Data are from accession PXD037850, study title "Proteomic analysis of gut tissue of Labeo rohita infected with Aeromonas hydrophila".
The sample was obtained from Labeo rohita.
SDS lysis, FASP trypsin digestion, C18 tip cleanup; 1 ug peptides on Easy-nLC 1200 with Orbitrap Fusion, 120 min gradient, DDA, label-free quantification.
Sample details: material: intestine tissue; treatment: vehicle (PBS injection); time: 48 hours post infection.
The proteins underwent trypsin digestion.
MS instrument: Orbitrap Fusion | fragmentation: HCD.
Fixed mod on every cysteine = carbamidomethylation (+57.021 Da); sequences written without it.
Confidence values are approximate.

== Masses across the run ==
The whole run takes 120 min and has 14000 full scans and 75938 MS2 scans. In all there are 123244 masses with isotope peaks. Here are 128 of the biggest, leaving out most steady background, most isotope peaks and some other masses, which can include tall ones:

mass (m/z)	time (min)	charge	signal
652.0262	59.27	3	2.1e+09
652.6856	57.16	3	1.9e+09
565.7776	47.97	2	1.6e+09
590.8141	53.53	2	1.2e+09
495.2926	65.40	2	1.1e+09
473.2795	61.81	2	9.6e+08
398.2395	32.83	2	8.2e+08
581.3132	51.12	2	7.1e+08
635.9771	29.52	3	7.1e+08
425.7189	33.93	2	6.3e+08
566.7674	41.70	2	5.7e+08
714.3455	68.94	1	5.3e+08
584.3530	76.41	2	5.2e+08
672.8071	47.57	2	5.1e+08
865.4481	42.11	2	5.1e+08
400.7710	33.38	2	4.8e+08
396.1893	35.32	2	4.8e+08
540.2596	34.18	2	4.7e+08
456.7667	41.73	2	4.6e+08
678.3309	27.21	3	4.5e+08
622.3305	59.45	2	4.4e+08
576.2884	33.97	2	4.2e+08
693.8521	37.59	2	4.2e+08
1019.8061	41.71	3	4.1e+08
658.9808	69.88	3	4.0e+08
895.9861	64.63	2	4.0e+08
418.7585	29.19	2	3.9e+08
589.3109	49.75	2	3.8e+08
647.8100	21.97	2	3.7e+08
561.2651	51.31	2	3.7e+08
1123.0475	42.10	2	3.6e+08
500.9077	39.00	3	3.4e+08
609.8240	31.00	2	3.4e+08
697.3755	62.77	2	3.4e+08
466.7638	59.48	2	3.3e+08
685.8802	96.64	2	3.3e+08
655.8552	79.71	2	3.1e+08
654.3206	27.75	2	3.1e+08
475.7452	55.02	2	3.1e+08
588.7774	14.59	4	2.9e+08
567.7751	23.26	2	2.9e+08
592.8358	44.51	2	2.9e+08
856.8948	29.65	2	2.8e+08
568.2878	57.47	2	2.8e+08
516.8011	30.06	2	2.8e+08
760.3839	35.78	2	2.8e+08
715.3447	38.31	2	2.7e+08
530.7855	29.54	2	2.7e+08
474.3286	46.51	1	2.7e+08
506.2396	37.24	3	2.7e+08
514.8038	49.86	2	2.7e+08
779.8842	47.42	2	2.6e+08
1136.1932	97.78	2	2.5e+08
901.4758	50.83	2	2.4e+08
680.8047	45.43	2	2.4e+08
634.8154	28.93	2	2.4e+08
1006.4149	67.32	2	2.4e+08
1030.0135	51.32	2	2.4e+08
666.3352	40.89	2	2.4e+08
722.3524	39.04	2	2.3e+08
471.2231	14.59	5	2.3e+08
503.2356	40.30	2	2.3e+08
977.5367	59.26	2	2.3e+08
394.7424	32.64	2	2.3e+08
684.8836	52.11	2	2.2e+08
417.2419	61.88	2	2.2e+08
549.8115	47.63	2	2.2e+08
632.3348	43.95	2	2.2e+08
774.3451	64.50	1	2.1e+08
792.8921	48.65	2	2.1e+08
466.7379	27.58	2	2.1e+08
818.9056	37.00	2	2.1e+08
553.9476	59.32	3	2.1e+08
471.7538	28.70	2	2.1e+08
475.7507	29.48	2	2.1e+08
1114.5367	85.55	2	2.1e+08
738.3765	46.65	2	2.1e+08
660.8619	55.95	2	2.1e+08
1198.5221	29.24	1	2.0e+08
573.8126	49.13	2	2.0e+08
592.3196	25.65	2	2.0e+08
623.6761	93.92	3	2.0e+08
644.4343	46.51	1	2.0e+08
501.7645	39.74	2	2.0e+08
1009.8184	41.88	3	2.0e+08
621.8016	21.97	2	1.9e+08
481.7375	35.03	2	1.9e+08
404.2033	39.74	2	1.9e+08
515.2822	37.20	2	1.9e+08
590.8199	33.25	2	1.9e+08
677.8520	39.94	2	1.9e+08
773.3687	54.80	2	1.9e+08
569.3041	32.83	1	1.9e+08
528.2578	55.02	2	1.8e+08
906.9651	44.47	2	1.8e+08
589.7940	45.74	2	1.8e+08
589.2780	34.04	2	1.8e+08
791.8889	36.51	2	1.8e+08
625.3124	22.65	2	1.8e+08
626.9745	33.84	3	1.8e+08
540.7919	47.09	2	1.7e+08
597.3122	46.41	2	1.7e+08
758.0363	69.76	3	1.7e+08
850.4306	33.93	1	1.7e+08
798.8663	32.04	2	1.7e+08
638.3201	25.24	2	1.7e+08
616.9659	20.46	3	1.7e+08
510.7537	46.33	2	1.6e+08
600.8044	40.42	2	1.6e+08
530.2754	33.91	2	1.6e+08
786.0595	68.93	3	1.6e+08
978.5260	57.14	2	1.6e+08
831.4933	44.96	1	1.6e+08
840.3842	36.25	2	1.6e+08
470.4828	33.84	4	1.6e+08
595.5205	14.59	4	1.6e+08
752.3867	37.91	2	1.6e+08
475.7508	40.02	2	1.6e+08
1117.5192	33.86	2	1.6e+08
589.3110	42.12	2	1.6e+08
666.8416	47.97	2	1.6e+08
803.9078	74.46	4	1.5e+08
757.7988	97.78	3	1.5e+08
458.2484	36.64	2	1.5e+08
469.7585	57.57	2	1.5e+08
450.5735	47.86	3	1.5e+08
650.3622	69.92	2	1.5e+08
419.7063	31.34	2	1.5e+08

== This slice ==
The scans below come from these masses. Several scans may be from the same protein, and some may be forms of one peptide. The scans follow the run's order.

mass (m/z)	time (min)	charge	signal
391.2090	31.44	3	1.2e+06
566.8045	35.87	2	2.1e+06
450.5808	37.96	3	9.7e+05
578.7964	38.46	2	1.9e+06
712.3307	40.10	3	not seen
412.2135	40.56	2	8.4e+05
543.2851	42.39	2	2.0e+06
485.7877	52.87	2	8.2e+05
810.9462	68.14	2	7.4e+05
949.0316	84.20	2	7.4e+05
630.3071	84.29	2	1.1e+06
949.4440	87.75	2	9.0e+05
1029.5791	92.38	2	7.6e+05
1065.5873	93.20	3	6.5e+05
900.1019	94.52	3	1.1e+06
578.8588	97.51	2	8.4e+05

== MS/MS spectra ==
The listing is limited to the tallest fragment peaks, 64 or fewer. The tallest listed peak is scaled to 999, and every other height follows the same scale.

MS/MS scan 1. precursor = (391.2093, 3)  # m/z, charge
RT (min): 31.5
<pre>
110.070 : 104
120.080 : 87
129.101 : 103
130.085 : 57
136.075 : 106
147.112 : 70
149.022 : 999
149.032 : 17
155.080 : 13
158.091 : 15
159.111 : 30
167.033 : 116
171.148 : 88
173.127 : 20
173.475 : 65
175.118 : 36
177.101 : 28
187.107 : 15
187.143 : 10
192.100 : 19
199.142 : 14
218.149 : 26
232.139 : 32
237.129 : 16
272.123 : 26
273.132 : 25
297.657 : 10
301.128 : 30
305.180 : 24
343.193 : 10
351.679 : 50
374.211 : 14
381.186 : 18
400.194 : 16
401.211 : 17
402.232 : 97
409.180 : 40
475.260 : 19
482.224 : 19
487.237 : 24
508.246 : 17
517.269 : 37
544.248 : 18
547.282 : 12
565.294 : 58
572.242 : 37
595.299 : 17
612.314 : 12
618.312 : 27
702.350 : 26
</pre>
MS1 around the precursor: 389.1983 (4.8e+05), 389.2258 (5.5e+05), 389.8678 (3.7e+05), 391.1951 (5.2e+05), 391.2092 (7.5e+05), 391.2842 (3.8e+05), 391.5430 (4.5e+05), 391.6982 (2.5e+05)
Ion assignments:
immonium Y: 136.075
immonium H: 110.070
y1-H2O: 129.101
y4: 402.232
a2: 171.148
y1: 147.112
y5: 565.294
y1-NH3: 130.085
y6++: 351.679
int. GDVH: 409.180
y2: 218.149
y6: 702.350
int. VGD: 272.123
y9++: 487.237
y3: 305.180
y7++: 401.211
int. VHY: 400.194
b2: 199.142
y5-H2O: 547.282
Matches:
  VVGDVHYPSAK	0.99
Protein: C-1-tetrahydrofolate synthase, cytoplasmic (ROHU_003371, A0A498NW54)

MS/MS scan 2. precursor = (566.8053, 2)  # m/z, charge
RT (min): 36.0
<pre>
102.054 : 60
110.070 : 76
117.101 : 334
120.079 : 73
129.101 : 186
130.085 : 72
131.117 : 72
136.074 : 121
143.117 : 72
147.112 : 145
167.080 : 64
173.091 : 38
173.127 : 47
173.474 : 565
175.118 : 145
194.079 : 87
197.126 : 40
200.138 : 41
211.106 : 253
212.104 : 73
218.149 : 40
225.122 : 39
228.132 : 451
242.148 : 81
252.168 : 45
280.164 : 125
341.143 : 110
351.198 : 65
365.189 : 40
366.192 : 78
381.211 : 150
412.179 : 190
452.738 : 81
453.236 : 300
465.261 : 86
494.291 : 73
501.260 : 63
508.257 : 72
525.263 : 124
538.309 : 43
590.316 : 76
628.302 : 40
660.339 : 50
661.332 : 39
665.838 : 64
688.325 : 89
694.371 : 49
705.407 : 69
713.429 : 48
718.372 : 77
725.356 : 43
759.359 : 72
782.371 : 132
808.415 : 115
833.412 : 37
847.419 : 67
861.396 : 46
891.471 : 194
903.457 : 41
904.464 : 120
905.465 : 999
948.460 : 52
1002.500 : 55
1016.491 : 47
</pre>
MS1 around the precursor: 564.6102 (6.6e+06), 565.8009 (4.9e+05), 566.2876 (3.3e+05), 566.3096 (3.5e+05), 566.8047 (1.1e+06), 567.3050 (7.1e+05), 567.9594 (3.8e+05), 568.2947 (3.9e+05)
Ion assignments:
y8: 905.465
b2: 228.132
y8++: 453.236
b2-NH3: 211.106
int. PNEA: 412.179
y1-H2O: 129.101
y3: 381.211
y1: 147.112
int. PNEAI: 525.263
immonium Y: 136.074
y7: 808.415
int. PNE: 341.143
int. PNEAIY: 688.325
y4: 494.291
y9-H2O++: 508.257
y1-NH3: 130.085
immonium E: 102.054
y6: 694.371
y9-NH3: 1016.491
a2: 200.138
y2: 218.149
Matches:
  VQPNEAIYAK	0.99
Protein: Glucose-6-phosphate 1-dehydrogenase (ROHU_017410, A0A498NGC9)

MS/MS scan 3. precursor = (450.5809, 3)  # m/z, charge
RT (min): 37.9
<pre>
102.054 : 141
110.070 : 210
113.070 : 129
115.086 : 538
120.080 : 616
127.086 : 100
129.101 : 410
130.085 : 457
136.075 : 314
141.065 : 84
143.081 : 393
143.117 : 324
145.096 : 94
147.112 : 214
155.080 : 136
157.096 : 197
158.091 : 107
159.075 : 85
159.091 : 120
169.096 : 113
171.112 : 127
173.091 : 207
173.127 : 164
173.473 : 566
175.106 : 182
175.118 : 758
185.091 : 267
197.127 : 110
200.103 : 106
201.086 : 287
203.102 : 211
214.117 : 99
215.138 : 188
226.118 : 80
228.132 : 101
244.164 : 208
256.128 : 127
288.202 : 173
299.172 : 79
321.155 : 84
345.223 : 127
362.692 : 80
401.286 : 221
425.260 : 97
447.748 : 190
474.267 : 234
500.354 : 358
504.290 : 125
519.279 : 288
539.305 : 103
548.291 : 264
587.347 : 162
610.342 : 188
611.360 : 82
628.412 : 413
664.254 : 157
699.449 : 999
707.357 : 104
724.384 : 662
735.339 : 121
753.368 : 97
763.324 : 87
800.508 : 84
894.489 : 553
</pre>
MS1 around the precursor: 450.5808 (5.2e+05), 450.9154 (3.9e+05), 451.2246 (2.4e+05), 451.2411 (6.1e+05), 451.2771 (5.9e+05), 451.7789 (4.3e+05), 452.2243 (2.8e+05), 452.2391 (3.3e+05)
Ion assignments:
y1: 175.118
y6: 724.384
y8: 894.489
a2: 115.086
b2: 143.081
immonium H: 110.070
y8++: 447.748
y5: 610.342
y2: 288.202
immonium E: 102.054
y9++: 504.290
y1-NH3: 158.091
y6-NH3: 707.357
y4: 539.305
b3: 214.117
y3: 425.260
y6++: 362.692
int. INA: 299.172
Matches:
  AAAEIGINANHIR	0.99
Protein: C-1-tetrahydrofolate synthase, cytoplasmic (ROHU_003371, A0A498NW54)

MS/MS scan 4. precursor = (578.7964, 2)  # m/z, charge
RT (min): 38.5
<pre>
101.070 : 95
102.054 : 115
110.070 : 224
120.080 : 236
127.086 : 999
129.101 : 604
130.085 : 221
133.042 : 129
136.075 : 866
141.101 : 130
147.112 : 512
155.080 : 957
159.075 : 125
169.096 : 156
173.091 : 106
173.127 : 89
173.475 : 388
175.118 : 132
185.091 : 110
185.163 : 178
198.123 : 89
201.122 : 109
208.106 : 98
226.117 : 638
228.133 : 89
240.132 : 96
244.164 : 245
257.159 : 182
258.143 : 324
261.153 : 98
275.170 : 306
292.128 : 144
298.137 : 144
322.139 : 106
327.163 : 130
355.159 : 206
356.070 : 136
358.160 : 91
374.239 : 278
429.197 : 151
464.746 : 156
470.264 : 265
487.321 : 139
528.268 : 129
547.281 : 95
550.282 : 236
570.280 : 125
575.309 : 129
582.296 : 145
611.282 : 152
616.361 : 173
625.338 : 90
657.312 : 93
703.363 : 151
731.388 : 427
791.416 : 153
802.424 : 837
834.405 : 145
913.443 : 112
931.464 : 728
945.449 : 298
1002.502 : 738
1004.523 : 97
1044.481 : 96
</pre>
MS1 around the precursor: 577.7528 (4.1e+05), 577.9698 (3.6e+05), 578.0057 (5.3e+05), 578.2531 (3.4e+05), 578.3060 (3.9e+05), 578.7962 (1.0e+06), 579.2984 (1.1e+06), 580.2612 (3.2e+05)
Ion assignments:
a2: 127.086
b2: 155.080
y7: 802.424
y9: 1002.502
y8: 931.464
b3: 226.117
y1-H2O: 129.101
y1: 147.112
y6: 731.388
y2-NH3: 258.143
y2: 275.170
y3: 374.239
y10++: 550.282
y1-NH3: 130.085
b4: 355.159
y2-H2O: 257.159
y5: 616.361
int. PA: 169.096
int. ADEL: 429.197
int. PAE: 298.137
y4: 487.321
a4: 327.163
int. PA-CO: 141.101
p-NH3++: 570.280
immonium E: 102.054
b3-H2O: 208.106
immonium Q: 101.070
int. DEL: 358.160
int. VQ: 228.133
a3: 198.123
Matches:
  GPAEADELVQK	0.99
Protein: Glucose-6-phosphate 1-dehydrogenase (ROHU_017410, A0A498NGC9)

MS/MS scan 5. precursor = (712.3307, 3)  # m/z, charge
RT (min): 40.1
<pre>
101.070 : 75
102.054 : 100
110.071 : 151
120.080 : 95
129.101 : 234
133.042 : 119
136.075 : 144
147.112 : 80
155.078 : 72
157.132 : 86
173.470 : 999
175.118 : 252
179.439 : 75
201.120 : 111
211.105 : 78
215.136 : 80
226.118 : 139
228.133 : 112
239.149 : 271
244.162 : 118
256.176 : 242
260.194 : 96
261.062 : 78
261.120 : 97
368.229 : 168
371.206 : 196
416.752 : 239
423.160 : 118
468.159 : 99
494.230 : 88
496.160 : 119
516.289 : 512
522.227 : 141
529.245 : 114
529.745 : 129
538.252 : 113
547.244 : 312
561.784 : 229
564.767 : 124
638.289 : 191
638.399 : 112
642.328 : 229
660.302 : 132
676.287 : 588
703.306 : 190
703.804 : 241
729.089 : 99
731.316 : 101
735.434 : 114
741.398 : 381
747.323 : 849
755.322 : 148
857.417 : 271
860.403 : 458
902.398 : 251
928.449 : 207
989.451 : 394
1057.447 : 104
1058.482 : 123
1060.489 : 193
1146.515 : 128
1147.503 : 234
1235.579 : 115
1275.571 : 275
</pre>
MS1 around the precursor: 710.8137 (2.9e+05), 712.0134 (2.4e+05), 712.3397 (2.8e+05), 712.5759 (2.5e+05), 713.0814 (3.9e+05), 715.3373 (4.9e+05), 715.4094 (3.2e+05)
Ion assignments:
y6: 747.323
y5: 676.287
b4: 516.289
y7: 860.403
y8: 989.451
b6: 741.398
y4: 547.244
b11: 1275.571
b2-NH3: 239.149
y1: 175.118
b2: 256.176
y10: 1147.503
b6++: 371.206
y9: 1060.489
b11++: 638.289
immonium Y: 136.075
y9-NH3++: 522.227
int. PQ: 226.118
b9-NH3++: 529.745
b10: 1146.515
b10-H2O++: 564.767
b9-NH3: 1058.482
immonium C(cam): 133.042
b9-H2O++: 529.245
b9++: 538.252
immonium E: 102.054
int. PY: 261.120
b2-NH3++: 120.080
immonium Q: 101.070
Matches:
  VRPYPQCSSAELAENEER	0.99
Protein: Phospholipid phosphatase 2 (H4Q32_000327, A0ABQ8LI69)

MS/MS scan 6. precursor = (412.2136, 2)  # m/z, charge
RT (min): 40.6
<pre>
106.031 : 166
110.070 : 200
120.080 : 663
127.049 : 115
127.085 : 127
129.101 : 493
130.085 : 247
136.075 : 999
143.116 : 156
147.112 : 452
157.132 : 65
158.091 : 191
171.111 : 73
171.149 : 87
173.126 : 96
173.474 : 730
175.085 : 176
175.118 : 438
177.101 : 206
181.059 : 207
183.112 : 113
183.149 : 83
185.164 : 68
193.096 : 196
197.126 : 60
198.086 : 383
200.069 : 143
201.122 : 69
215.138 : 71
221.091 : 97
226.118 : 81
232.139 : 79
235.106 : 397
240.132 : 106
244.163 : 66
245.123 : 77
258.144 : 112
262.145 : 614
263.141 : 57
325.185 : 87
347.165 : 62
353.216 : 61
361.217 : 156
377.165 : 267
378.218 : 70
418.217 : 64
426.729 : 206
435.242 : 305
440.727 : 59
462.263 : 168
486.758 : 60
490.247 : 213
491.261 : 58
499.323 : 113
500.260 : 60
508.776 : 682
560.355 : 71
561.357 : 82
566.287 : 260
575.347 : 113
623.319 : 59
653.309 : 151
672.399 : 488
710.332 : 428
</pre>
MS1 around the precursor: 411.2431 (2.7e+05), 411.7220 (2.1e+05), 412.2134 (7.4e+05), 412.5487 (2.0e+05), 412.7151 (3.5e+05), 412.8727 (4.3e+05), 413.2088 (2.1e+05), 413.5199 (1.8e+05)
Ion assignments:
immonium Y: 136.075
y1-H2O: 129.101
y1: 147.112
y6: 710.332
y3: 377.165
y1-NH3: 130.085
y4: 490.247
a2: 143.116
y5: 653.309
b2: 171.111
Matches:
  LGYLDDK	0.95
Protein: Glucose-6-phosphate 1-dehydrogenase (ROHU_017410, A0A498NGC9)

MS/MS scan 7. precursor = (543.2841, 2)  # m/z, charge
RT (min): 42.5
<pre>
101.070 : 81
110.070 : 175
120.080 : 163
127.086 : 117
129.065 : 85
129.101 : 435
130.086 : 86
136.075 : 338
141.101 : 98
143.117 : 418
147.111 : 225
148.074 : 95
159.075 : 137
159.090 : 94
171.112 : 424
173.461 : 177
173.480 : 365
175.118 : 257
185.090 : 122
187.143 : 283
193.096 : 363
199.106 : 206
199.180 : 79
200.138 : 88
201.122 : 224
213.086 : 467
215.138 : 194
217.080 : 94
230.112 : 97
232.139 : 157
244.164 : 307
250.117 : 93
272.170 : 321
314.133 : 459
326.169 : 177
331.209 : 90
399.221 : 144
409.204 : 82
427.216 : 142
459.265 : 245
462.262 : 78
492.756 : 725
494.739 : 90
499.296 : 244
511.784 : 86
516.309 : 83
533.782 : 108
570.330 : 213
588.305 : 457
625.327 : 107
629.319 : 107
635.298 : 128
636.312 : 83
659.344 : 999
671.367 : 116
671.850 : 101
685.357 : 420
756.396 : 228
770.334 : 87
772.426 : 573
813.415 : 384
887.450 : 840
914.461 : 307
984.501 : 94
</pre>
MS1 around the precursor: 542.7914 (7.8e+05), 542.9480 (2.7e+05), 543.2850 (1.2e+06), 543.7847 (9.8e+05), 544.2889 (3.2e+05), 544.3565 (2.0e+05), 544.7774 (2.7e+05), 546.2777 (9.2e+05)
Ion assignments:
y6: 659.344
y8: 887.450
y9++: 492.756
y7: 772.426
b3: 314.133
y5: 588.305
a2: 171.112
y1: 175.118
y4: 459.265
b2: 199.106
int. PDL: 326.169
y2: 232.139
a4: 399.221
b4: 427.216
y9: 984.501
y3: 331.209
b4-H2O: 409.204
immonium Q: 101.070
Matches:
  TPDLAEQVGR	0.99
Protein: C-1-tetrahydrofolate synthase, cytoplasmic (ROHU_003371, A0A498NW54)
Probably co-isolated: GLTGADANIPR, charge 2, m/z 542.79; its peaks: y2 272.170, y4 499.296, y5 570.330, y6 685.357, y7 756.396, y8 813.415, y9 914.461

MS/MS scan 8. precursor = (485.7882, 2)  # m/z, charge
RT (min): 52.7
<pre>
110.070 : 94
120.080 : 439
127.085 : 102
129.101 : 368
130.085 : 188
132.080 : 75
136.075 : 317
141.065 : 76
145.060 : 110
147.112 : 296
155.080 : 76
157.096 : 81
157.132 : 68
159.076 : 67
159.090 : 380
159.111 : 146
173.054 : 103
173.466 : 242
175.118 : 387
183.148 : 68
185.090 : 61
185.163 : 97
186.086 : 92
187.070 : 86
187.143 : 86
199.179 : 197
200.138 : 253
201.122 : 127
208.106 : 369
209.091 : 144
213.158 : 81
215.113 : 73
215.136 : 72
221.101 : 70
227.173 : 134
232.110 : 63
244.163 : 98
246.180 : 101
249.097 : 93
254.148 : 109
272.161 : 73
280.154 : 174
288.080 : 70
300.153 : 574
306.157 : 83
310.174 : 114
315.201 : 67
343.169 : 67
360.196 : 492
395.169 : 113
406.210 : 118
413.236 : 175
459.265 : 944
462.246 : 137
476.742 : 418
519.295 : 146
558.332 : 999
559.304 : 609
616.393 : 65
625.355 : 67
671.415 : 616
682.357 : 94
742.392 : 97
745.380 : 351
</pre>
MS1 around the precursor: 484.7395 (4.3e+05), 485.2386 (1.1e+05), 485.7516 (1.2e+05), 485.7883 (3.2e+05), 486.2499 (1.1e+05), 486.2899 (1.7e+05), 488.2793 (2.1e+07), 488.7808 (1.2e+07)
Ion assignments:
y6: 558.332
y5: 459.265
y7: 671.415
b3: 300.153
y4: 360.196
y1: 175.118
b4: 413.236
int. GAG: 186.086
b2: 187.070
a3: 272.161
y2-NH3: 215.113
a2: 159.076
y4-NH3: 343.169
Matches:
  ADILVVGAGR	0.99
Protein: C-1-tetrahydrofolate synthase, cytoplasmic (ROHU_003371, A0A498NW54)

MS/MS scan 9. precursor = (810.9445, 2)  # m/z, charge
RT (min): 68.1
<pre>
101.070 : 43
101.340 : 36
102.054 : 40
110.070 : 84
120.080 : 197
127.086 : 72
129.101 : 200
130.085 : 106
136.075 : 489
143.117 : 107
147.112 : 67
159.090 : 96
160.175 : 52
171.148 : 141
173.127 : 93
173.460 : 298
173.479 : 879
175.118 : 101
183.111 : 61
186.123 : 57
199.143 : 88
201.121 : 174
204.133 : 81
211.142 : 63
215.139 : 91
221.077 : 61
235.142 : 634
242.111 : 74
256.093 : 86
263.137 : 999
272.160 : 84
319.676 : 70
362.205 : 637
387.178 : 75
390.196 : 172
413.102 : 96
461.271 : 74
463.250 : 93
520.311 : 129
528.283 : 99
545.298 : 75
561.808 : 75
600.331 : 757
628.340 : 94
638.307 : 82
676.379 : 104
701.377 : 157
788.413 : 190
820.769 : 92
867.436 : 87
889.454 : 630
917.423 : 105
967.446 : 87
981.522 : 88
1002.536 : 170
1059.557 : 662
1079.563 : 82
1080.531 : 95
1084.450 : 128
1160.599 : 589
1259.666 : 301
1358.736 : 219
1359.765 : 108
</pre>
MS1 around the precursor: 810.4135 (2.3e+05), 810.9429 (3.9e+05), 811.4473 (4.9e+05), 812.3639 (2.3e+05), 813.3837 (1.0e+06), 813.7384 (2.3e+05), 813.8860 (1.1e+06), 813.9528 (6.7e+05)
Ion assignments:
b2: 263.137
y6: 600.331
y11: 1059.557
b3: 362.205
a2: 235.142
y9: 889.454
y12: 1160.599
immonium Y: 136.075
y13: 1259.666
y14: 1358.736
y1-H2O: 129.101
y8: 788.413
int. VT: 201.121
y4: 390.196
y10: 1002.536
y7: 701.377
int. VV-CO: 171.148
y1-NH3: 130.085
int. VT-CO: 173.127
int. IT: 215.139
int. VV: 199.143
int. TGI: 272.160
y2: 204.133
b4: 461.271
y1: 147.112
int. PL: 211.142
int. VT-H2O: 183.111
y2-H2O: 186.123
immonium E: 102.054
Matches:
  YVVVTGITSTPLGEGK	0.99
Protein: C-1-tetrahydrofolate synthase, cytoplasmic (ROHU_003371, A0A498NW54)

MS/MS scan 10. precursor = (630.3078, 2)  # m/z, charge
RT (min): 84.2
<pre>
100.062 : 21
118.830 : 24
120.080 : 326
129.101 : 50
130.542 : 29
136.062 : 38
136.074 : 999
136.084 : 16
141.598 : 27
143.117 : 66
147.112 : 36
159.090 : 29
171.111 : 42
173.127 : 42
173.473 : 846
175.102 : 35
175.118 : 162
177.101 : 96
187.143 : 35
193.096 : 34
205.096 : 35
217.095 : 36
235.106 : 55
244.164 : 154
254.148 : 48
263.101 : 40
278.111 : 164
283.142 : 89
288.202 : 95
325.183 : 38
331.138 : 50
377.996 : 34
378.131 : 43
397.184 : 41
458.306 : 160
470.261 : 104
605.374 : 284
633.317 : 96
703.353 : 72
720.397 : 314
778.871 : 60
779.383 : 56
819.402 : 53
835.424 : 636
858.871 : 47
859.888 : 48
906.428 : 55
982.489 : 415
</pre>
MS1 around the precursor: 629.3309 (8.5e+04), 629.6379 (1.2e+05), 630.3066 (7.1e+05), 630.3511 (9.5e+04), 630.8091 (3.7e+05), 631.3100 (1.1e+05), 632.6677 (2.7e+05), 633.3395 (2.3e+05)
Ion assignments:
immonium Y: 136.074
y7: 835.424
y8: 982.489
immonium F: 120.080
y6: 720.397
y5: 605.374
b3: 278.111
y1: 175.118
y4: 458.306
int. FG-CO: 177.101
y2: 288.202
int. GI-CO: 143.117
int. FD-CO: 235.106
int. GI: 171.111
int. FD: 263.101
int. FG: 205.096
Matches:
  GGYFDDFGIIR	0.99
Protein: Glucose-6-phosphate 1-dehydrogenase (ROHU_017410, A0A498NGC9)

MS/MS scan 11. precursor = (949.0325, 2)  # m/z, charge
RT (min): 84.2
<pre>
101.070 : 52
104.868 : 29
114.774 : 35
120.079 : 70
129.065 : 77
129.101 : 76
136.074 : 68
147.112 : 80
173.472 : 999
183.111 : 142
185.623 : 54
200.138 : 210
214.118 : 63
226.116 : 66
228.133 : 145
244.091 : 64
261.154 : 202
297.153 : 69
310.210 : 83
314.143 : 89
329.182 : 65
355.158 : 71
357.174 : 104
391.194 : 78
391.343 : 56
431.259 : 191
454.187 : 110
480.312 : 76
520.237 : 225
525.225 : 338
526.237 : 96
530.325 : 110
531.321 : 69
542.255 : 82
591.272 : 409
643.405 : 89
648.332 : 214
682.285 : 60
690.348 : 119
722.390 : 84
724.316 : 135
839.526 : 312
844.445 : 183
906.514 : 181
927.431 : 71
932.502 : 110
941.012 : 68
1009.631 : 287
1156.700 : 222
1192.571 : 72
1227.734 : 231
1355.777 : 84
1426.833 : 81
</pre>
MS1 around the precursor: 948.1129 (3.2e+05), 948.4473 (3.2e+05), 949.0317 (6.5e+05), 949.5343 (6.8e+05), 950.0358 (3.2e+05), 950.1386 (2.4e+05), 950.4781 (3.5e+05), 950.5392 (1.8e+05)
Ion assignments:
b5-NH3: 525.225
y8: 839.526
y10: 1009.631
y12: 1227.734
y11: 1156.700
a2: 200.138
y2: 261.154
y4: 431.259
b2: 228.133
b7-NH3: 724.316
y5: 530.325
b4-NH3: 454.187
b3: 357.174
int. NAQ: 314.143
y6: 643.405
y13: 1355.777
int. LPV: 310.210
b5: 542.255
y14: 1426.833
y1: 147.112
y1-H2O: 129.101
int. PVIVA: 480.312
b9-H2O: 927.431
immonium F: 120.079
a3: 329.182
int. EN: 244.091
int. VN: 214.118
a1: 101.070
Matches:
  QVENAQAFGLPVIVAVNK	0.99
Protein: C-1-tetrahydrofolate synthase, cytoplasmic (ROHU_003371, A0A498NW54)

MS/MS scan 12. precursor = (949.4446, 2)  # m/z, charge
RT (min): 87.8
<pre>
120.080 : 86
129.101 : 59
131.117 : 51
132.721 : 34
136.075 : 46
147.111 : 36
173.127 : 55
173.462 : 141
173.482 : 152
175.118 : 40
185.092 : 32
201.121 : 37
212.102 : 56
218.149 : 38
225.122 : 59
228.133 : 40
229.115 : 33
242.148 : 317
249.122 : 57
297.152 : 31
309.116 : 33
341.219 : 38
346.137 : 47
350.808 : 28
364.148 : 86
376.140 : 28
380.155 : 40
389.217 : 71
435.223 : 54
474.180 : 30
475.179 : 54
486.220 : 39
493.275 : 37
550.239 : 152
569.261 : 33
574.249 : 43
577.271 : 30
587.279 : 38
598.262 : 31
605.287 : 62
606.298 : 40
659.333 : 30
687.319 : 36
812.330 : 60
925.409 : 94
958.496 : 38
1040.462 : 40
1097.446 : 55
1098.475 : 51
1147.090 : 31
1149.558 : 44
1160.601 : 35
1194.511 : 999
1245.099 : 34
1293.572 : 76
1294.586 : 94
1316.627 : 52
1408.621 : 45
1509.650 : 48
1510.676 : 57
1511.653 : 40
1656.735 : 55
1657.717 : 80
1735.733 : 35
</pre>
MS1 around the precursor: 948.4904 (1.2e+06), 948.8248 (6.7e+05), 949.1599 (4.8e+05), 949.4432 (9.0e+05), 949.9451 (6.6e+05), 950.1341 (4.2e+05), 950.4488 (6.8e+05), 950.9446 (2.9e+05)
Ion assignments:
y10: 1194.511
b2: 242.148
y4: 550.239
y7: 925.409
y11 isotope: 1294.586
immonium F: 120.080
int. FTD: 364.148
y11: 1293.572
b3: 389.217
b5: 605.287
y6: 812.330
b2-NH3: 225.122
int. FT: 249.122
y9: 1097.446
y14: 1656.735
y13: 1509.650
int. FTD-H2O: 346.137
y12: 1408.621
y8: 1040.462
y1: 175.118
b5-H2O: 587.279
int. DI-CO: 201.121
b6-NH3: 687.319
int. DI: 229.115
Matches:
  LQFTDVPGDIFDSQCR	0.99
Protein: Glucose-6-phosphate 1-dehydrogenase (ROHU_017410, A0A498NGC9)

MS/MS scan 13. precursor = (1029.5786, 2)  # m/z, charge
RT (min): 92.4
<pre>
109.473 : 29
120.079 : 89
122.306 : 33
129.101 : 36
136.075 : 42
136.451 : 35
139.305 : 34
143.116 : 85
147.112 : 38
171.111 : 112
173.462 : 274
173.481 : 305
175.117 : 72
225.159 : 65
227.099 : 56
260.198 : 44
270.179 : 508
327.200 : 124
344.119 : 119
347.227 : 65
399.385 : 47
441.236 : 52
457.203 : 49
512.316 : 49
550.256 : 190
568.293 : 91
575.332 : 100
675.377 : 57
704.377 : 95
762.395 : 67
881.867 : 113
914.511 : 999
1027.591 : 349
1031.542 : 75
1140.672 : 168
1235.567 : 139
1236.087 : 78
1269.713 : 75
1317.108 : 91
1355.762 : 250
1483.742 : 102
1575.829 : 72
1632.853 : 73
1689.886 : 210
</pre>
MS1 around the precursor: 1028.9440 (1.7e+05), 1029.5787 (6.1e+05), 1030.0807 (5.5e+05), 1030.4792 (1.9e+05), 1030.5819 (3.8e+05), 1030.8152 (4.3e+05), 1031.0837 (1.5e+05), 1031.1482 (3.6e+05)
Ion assignments:
y8: 914.511
b3: 270.179
y9: 1027.591
y12: 1355.762
y16: 1689.886
y10: 1140.672
b2: 171.111
y5: 575.332
y6: 704.377
int. PLEEV: 568.293
a2: 143.116
b11: 1031.542
y15: 1632.853
y14: 1575.829
y3: 347.227
y2: 260.198
immonium Y: 136.075
y1: 147.112
y1-H2O: 129.101
Matches:
  GIVVGGGYSQIIPLEEVSLK	0.99
Protein: C-1-tetrahydrofolate synthase, cytoplasmic (ROHU_003371, A0A498NW54)

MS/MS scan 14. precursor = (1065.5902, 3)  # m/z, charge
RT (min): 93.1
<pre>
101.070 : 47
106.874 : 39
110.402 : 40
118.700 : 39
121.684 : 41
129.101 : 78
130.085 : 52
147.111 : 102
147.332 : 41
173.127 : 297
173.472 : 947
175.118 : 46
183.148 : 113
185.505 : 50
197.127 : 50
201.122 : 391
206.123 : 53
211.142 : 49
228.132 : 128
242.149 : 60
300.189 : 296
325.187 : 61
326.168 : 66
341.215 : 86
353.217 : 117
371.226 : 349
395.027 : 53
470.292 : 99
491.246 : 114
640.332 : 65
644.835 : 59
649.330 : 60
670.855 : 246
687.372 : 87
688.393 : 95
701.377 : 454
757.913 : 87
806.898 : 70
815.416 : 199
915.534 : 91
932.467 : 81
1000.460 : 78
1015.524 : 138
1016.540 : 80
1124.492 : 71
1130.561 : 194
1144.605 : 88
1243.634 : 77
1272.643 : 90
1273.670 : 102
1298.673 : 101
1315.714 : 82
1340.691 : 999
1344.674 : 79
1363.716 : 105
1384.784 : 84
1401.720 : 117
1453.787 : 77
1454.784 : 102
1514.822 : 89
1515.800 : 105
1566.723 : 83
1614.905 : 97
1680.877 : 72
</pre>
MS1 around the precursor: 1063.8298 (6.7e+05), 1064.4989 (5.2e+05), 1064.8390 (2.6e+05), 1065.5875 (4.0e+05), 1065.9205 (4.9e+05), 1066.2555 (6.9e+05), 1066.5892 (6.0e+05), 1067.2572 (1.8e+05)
Ion assignments:
y12: 1340.691
y6: 701.377
b2: 201.122
b4: 371.226
a2: 173.127
b3: 300.189
y12++: 670.855
y7: 815.416
y10: 1130.561
y9: 1015.524
int. VQ: 228.132
b4-H2O: 353.217
b14: 1401.720
y4: 491.246
int. LP-CO: 183.148
b29-H2O++: 1515.800
y13 isotope: 1454.784
y1: 147.111
b5: 470.292
b15: 1514.822
b15++: 757.913
int. IVQ: 341.215
y1-H2O: 129.101
y11: 1243.634
y13: 1453.787
y15: 1680.877
int. PLD: 326.168
int. INP: 325.187
int. QL: 242.149
b13++: 644.835
y1-NH3: 130.085
int. LP: 211.142
immonium Q: 101.070
Matches:
  SIVAVNENPAVHGLIVQLPLDSINPINTEK	0.99
Protein: C-1-tetrahydrofolate synthase, cytoplasmic (ROHU_003371, A0A498NW54)

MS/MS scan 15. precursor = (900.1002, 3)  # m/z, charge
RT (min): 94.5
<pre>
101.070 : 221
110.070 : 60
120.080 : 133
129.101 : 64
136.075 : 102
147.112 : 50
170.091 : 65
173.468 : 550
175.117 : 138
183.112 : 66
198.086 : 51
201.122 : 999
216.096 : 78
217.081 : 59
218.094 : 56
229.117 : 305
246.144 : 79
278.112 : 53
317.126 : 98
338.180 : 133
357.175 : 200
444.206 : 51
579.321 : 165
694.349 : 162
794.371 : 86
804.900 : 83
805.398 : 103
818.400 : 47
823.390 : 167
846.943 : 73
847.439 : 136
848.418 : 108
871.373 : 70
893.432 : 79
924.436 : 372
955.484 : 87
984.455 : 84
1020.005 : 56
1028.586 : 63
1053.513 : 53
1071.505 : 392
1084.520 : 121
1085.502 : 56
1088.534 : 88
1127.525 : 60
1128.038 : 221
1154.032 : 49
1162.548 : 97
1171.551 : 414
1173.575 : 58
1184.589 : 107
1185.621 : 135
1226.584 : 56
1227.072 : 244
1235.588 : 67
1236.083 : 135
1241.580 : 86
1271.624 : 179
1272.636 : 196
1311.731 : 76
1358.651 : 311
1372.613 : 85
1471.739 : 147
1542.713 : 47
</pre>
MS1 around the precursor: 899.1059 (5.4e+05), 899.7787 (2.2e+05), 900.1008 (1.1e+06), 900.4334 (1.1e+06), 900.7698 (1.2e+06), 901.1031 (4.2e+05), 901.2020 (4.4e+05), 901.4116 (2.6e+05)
Ion assignments:
a2: 201.122
y20++: 1171.551
y8: 1071.505
y7: 924.436
y11: 1358.651
b2: 229.117
y21-NH3++: 1227.072
immonium Q: 101.070
y19++: 1128.038
b3: 357.175
y10 isotope: 1272.636
y10: 1271.624
y6: 823.390
y4: 579.321
y5: 694.349
y12: 1471.739
y1: 175.117
y21++ isotope: 1236.083
y2: 338.180
immonium F: 120.080
y18++: 1084.520
y14++: 848.418
y9: 1184.589
y13++ isotope: 805.398
immonium Y: 136.075
y20-H2O++: 1162.548
y16++: 955.484
y13++: 804.900
int. QS: 216.096
y21++: 1235.588
immonium H: 110.070
int. SE: 217.081
y17++: 1020.005
y21-H2O++: 1226.584
b4: 444.206
int. QS-H2O: 198.086
Matches:
  DLQSSEELTSHLSSLFTEDQIYR	0.99
Protein: Glucose-6-phosphate 1-dehydrogenase (ROHU_017410, A0A498NGC9)

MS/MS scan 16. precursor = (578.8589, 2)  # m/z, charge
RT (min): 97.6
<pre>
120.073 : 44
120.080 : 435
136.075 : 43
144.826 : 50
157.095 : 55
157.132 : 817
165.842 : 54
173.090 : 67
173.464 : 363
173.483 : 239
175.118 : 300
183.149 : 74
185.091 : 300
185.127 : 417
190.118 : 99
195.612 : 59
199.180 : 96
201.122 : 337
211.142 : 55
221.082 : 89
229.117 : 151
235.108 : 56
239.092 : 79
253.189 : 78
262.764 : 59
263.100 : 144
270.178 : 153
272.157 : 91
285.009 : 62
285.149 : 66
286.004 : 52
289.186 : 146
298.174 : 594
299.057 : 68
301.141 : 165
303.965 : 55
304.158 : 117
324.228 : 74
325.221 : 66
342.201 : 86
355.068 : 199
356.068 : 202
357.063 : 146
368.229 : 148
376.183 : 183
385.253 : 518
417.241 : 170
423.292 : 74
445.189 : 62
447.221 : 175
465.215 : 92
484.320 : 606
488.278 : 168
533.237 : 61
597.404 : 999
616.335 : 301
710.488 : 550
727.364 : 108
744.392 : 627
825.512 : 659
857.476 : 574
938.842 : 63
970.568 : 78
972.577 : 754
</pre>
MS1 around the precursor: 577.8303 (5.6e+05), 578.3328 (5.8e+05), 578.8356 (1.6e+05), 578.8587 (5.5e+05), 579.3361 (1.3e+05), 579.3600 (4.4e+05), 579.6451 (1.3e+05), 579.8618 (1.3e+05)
Ion assignments:
y5: 597.404
a2: 157.132
y8: 972.577
y7: 825.512
y4: 484.320
y6: 710.488
y3: 385.253
immonium F: 120.080
b2: 185.127
int. DL-CO: 201.122
y1: 175.118
int. LFD: 376.183
b4: 447.221
int. DL: 229.117
y3-NH3: 368.229
int. FD: 263.100
int. DLL: 342.201
int. PL-CO: 183.149
int. LLVP: 423.292
int. PL: 211.142
Matches:
  ALFDLLVPLR	0.99
Protein: C-1-tetrahydrofolate synthase, cytoplasmic (ROHU_003371, A0A498NW54)

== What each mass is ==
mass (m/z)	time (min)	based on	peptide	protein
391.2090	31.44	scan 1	VVGDVHYPSAK	C-1-tetrahydrofolate synthase, cytoplasmic (A0A498NW54)
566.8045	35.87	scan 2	VQPNEAIYAK	Glucose-6-phosphate 1-dehydrogenase (A0A498NGC9)
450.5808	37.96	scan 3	AAAEIGINANHIR	C-1-tetrahydrofolate synthase, cytoplasmic (A0A498NW54)
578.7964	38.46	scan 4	GPAEADELVQK	Glucose-6-phosphate 1-dehydrogenase (A0A498NGC9)
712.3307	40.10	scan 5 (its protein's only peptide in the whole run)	VRPYPQCSSAELAENEER	Phospholipid phosphatase 2 (A0ABQ8LI69) (rests on one peptide)
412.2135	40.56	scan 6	LGYLDDK	Glucose-6-phosphate 1-dehydrogenase (A0A498NGC9)
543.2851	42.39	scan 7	TPDLAEQVGR	C-1-tetrahydrofolate synthase, cytoplasmic (A0A498NW54)
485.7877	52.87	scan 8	ADILVVGAGR	C-1-tetrahydrofolate synthase, cytoplasmic (A0A498NW54)
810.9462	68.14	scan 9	YVVVTGITSTPLGEGK	C-1-tetrahydrofolate synthase, cytoplasmic (A0A498NW54)
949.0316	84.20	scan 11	QVENAQAFGLPVIVAVNK	C-1-tetrahydrofolate synthase, cytoplasmic (A0A498NW54)
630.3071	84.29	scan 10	GGYFDDFGIIR	Glucose-6-phosphate 1-dehydrogenase (A0A498NGC9)
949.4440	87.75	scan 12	LQFTDVPGDIFDSQCR	Glucose-6-phosphate 1-dehydrogenase (A0A498NGC9)
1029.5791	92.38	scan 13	GIVVGGGYSQIIPLEEVSLK	C-1-tetrahydrofolate synthase, cytoplasmic (A0A498NW54)
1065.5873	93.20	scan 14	SIVAVNENPAVHGLIVQLPLDSINPINTEK	C-1-tetrahydrofolate synthase, cytoplasmic (A0A498NW54)
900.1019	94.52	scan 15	DLQSSEELTSHLSSLFTEDQIYR	Glucose-6-phosphate 1-dehydrogenase (A0A498NGC9)
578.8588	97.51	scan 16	ALFDLLVPLR	C-1-tetrahydrofolate synthase, cytoplasmic (A0A498NW54)

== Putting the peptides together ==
- Scans 1, 3, 7, 8, 9, 11, 13, 14 and 16: 9 peptides of C-1-tetrahydrofolate synthase, cytoplasmic (ROHU_003371, A0A498NW54). These scans cover residues 79-91, 104-133, 219-238, 272-282, 391-406, 442-461, 494-503 and 680-697 of its 855 residues.
- Scans 2, 4, 6, 10, 12 and 15: 6 peptides of Glucose-6-phosphate 1-dehydrogenase (ROHU_017410, A0A498NGC9). These scans cover residues 628-650, 699-709, 769-775, 820-835, 843-852 and 937-947 of its 1198 residues.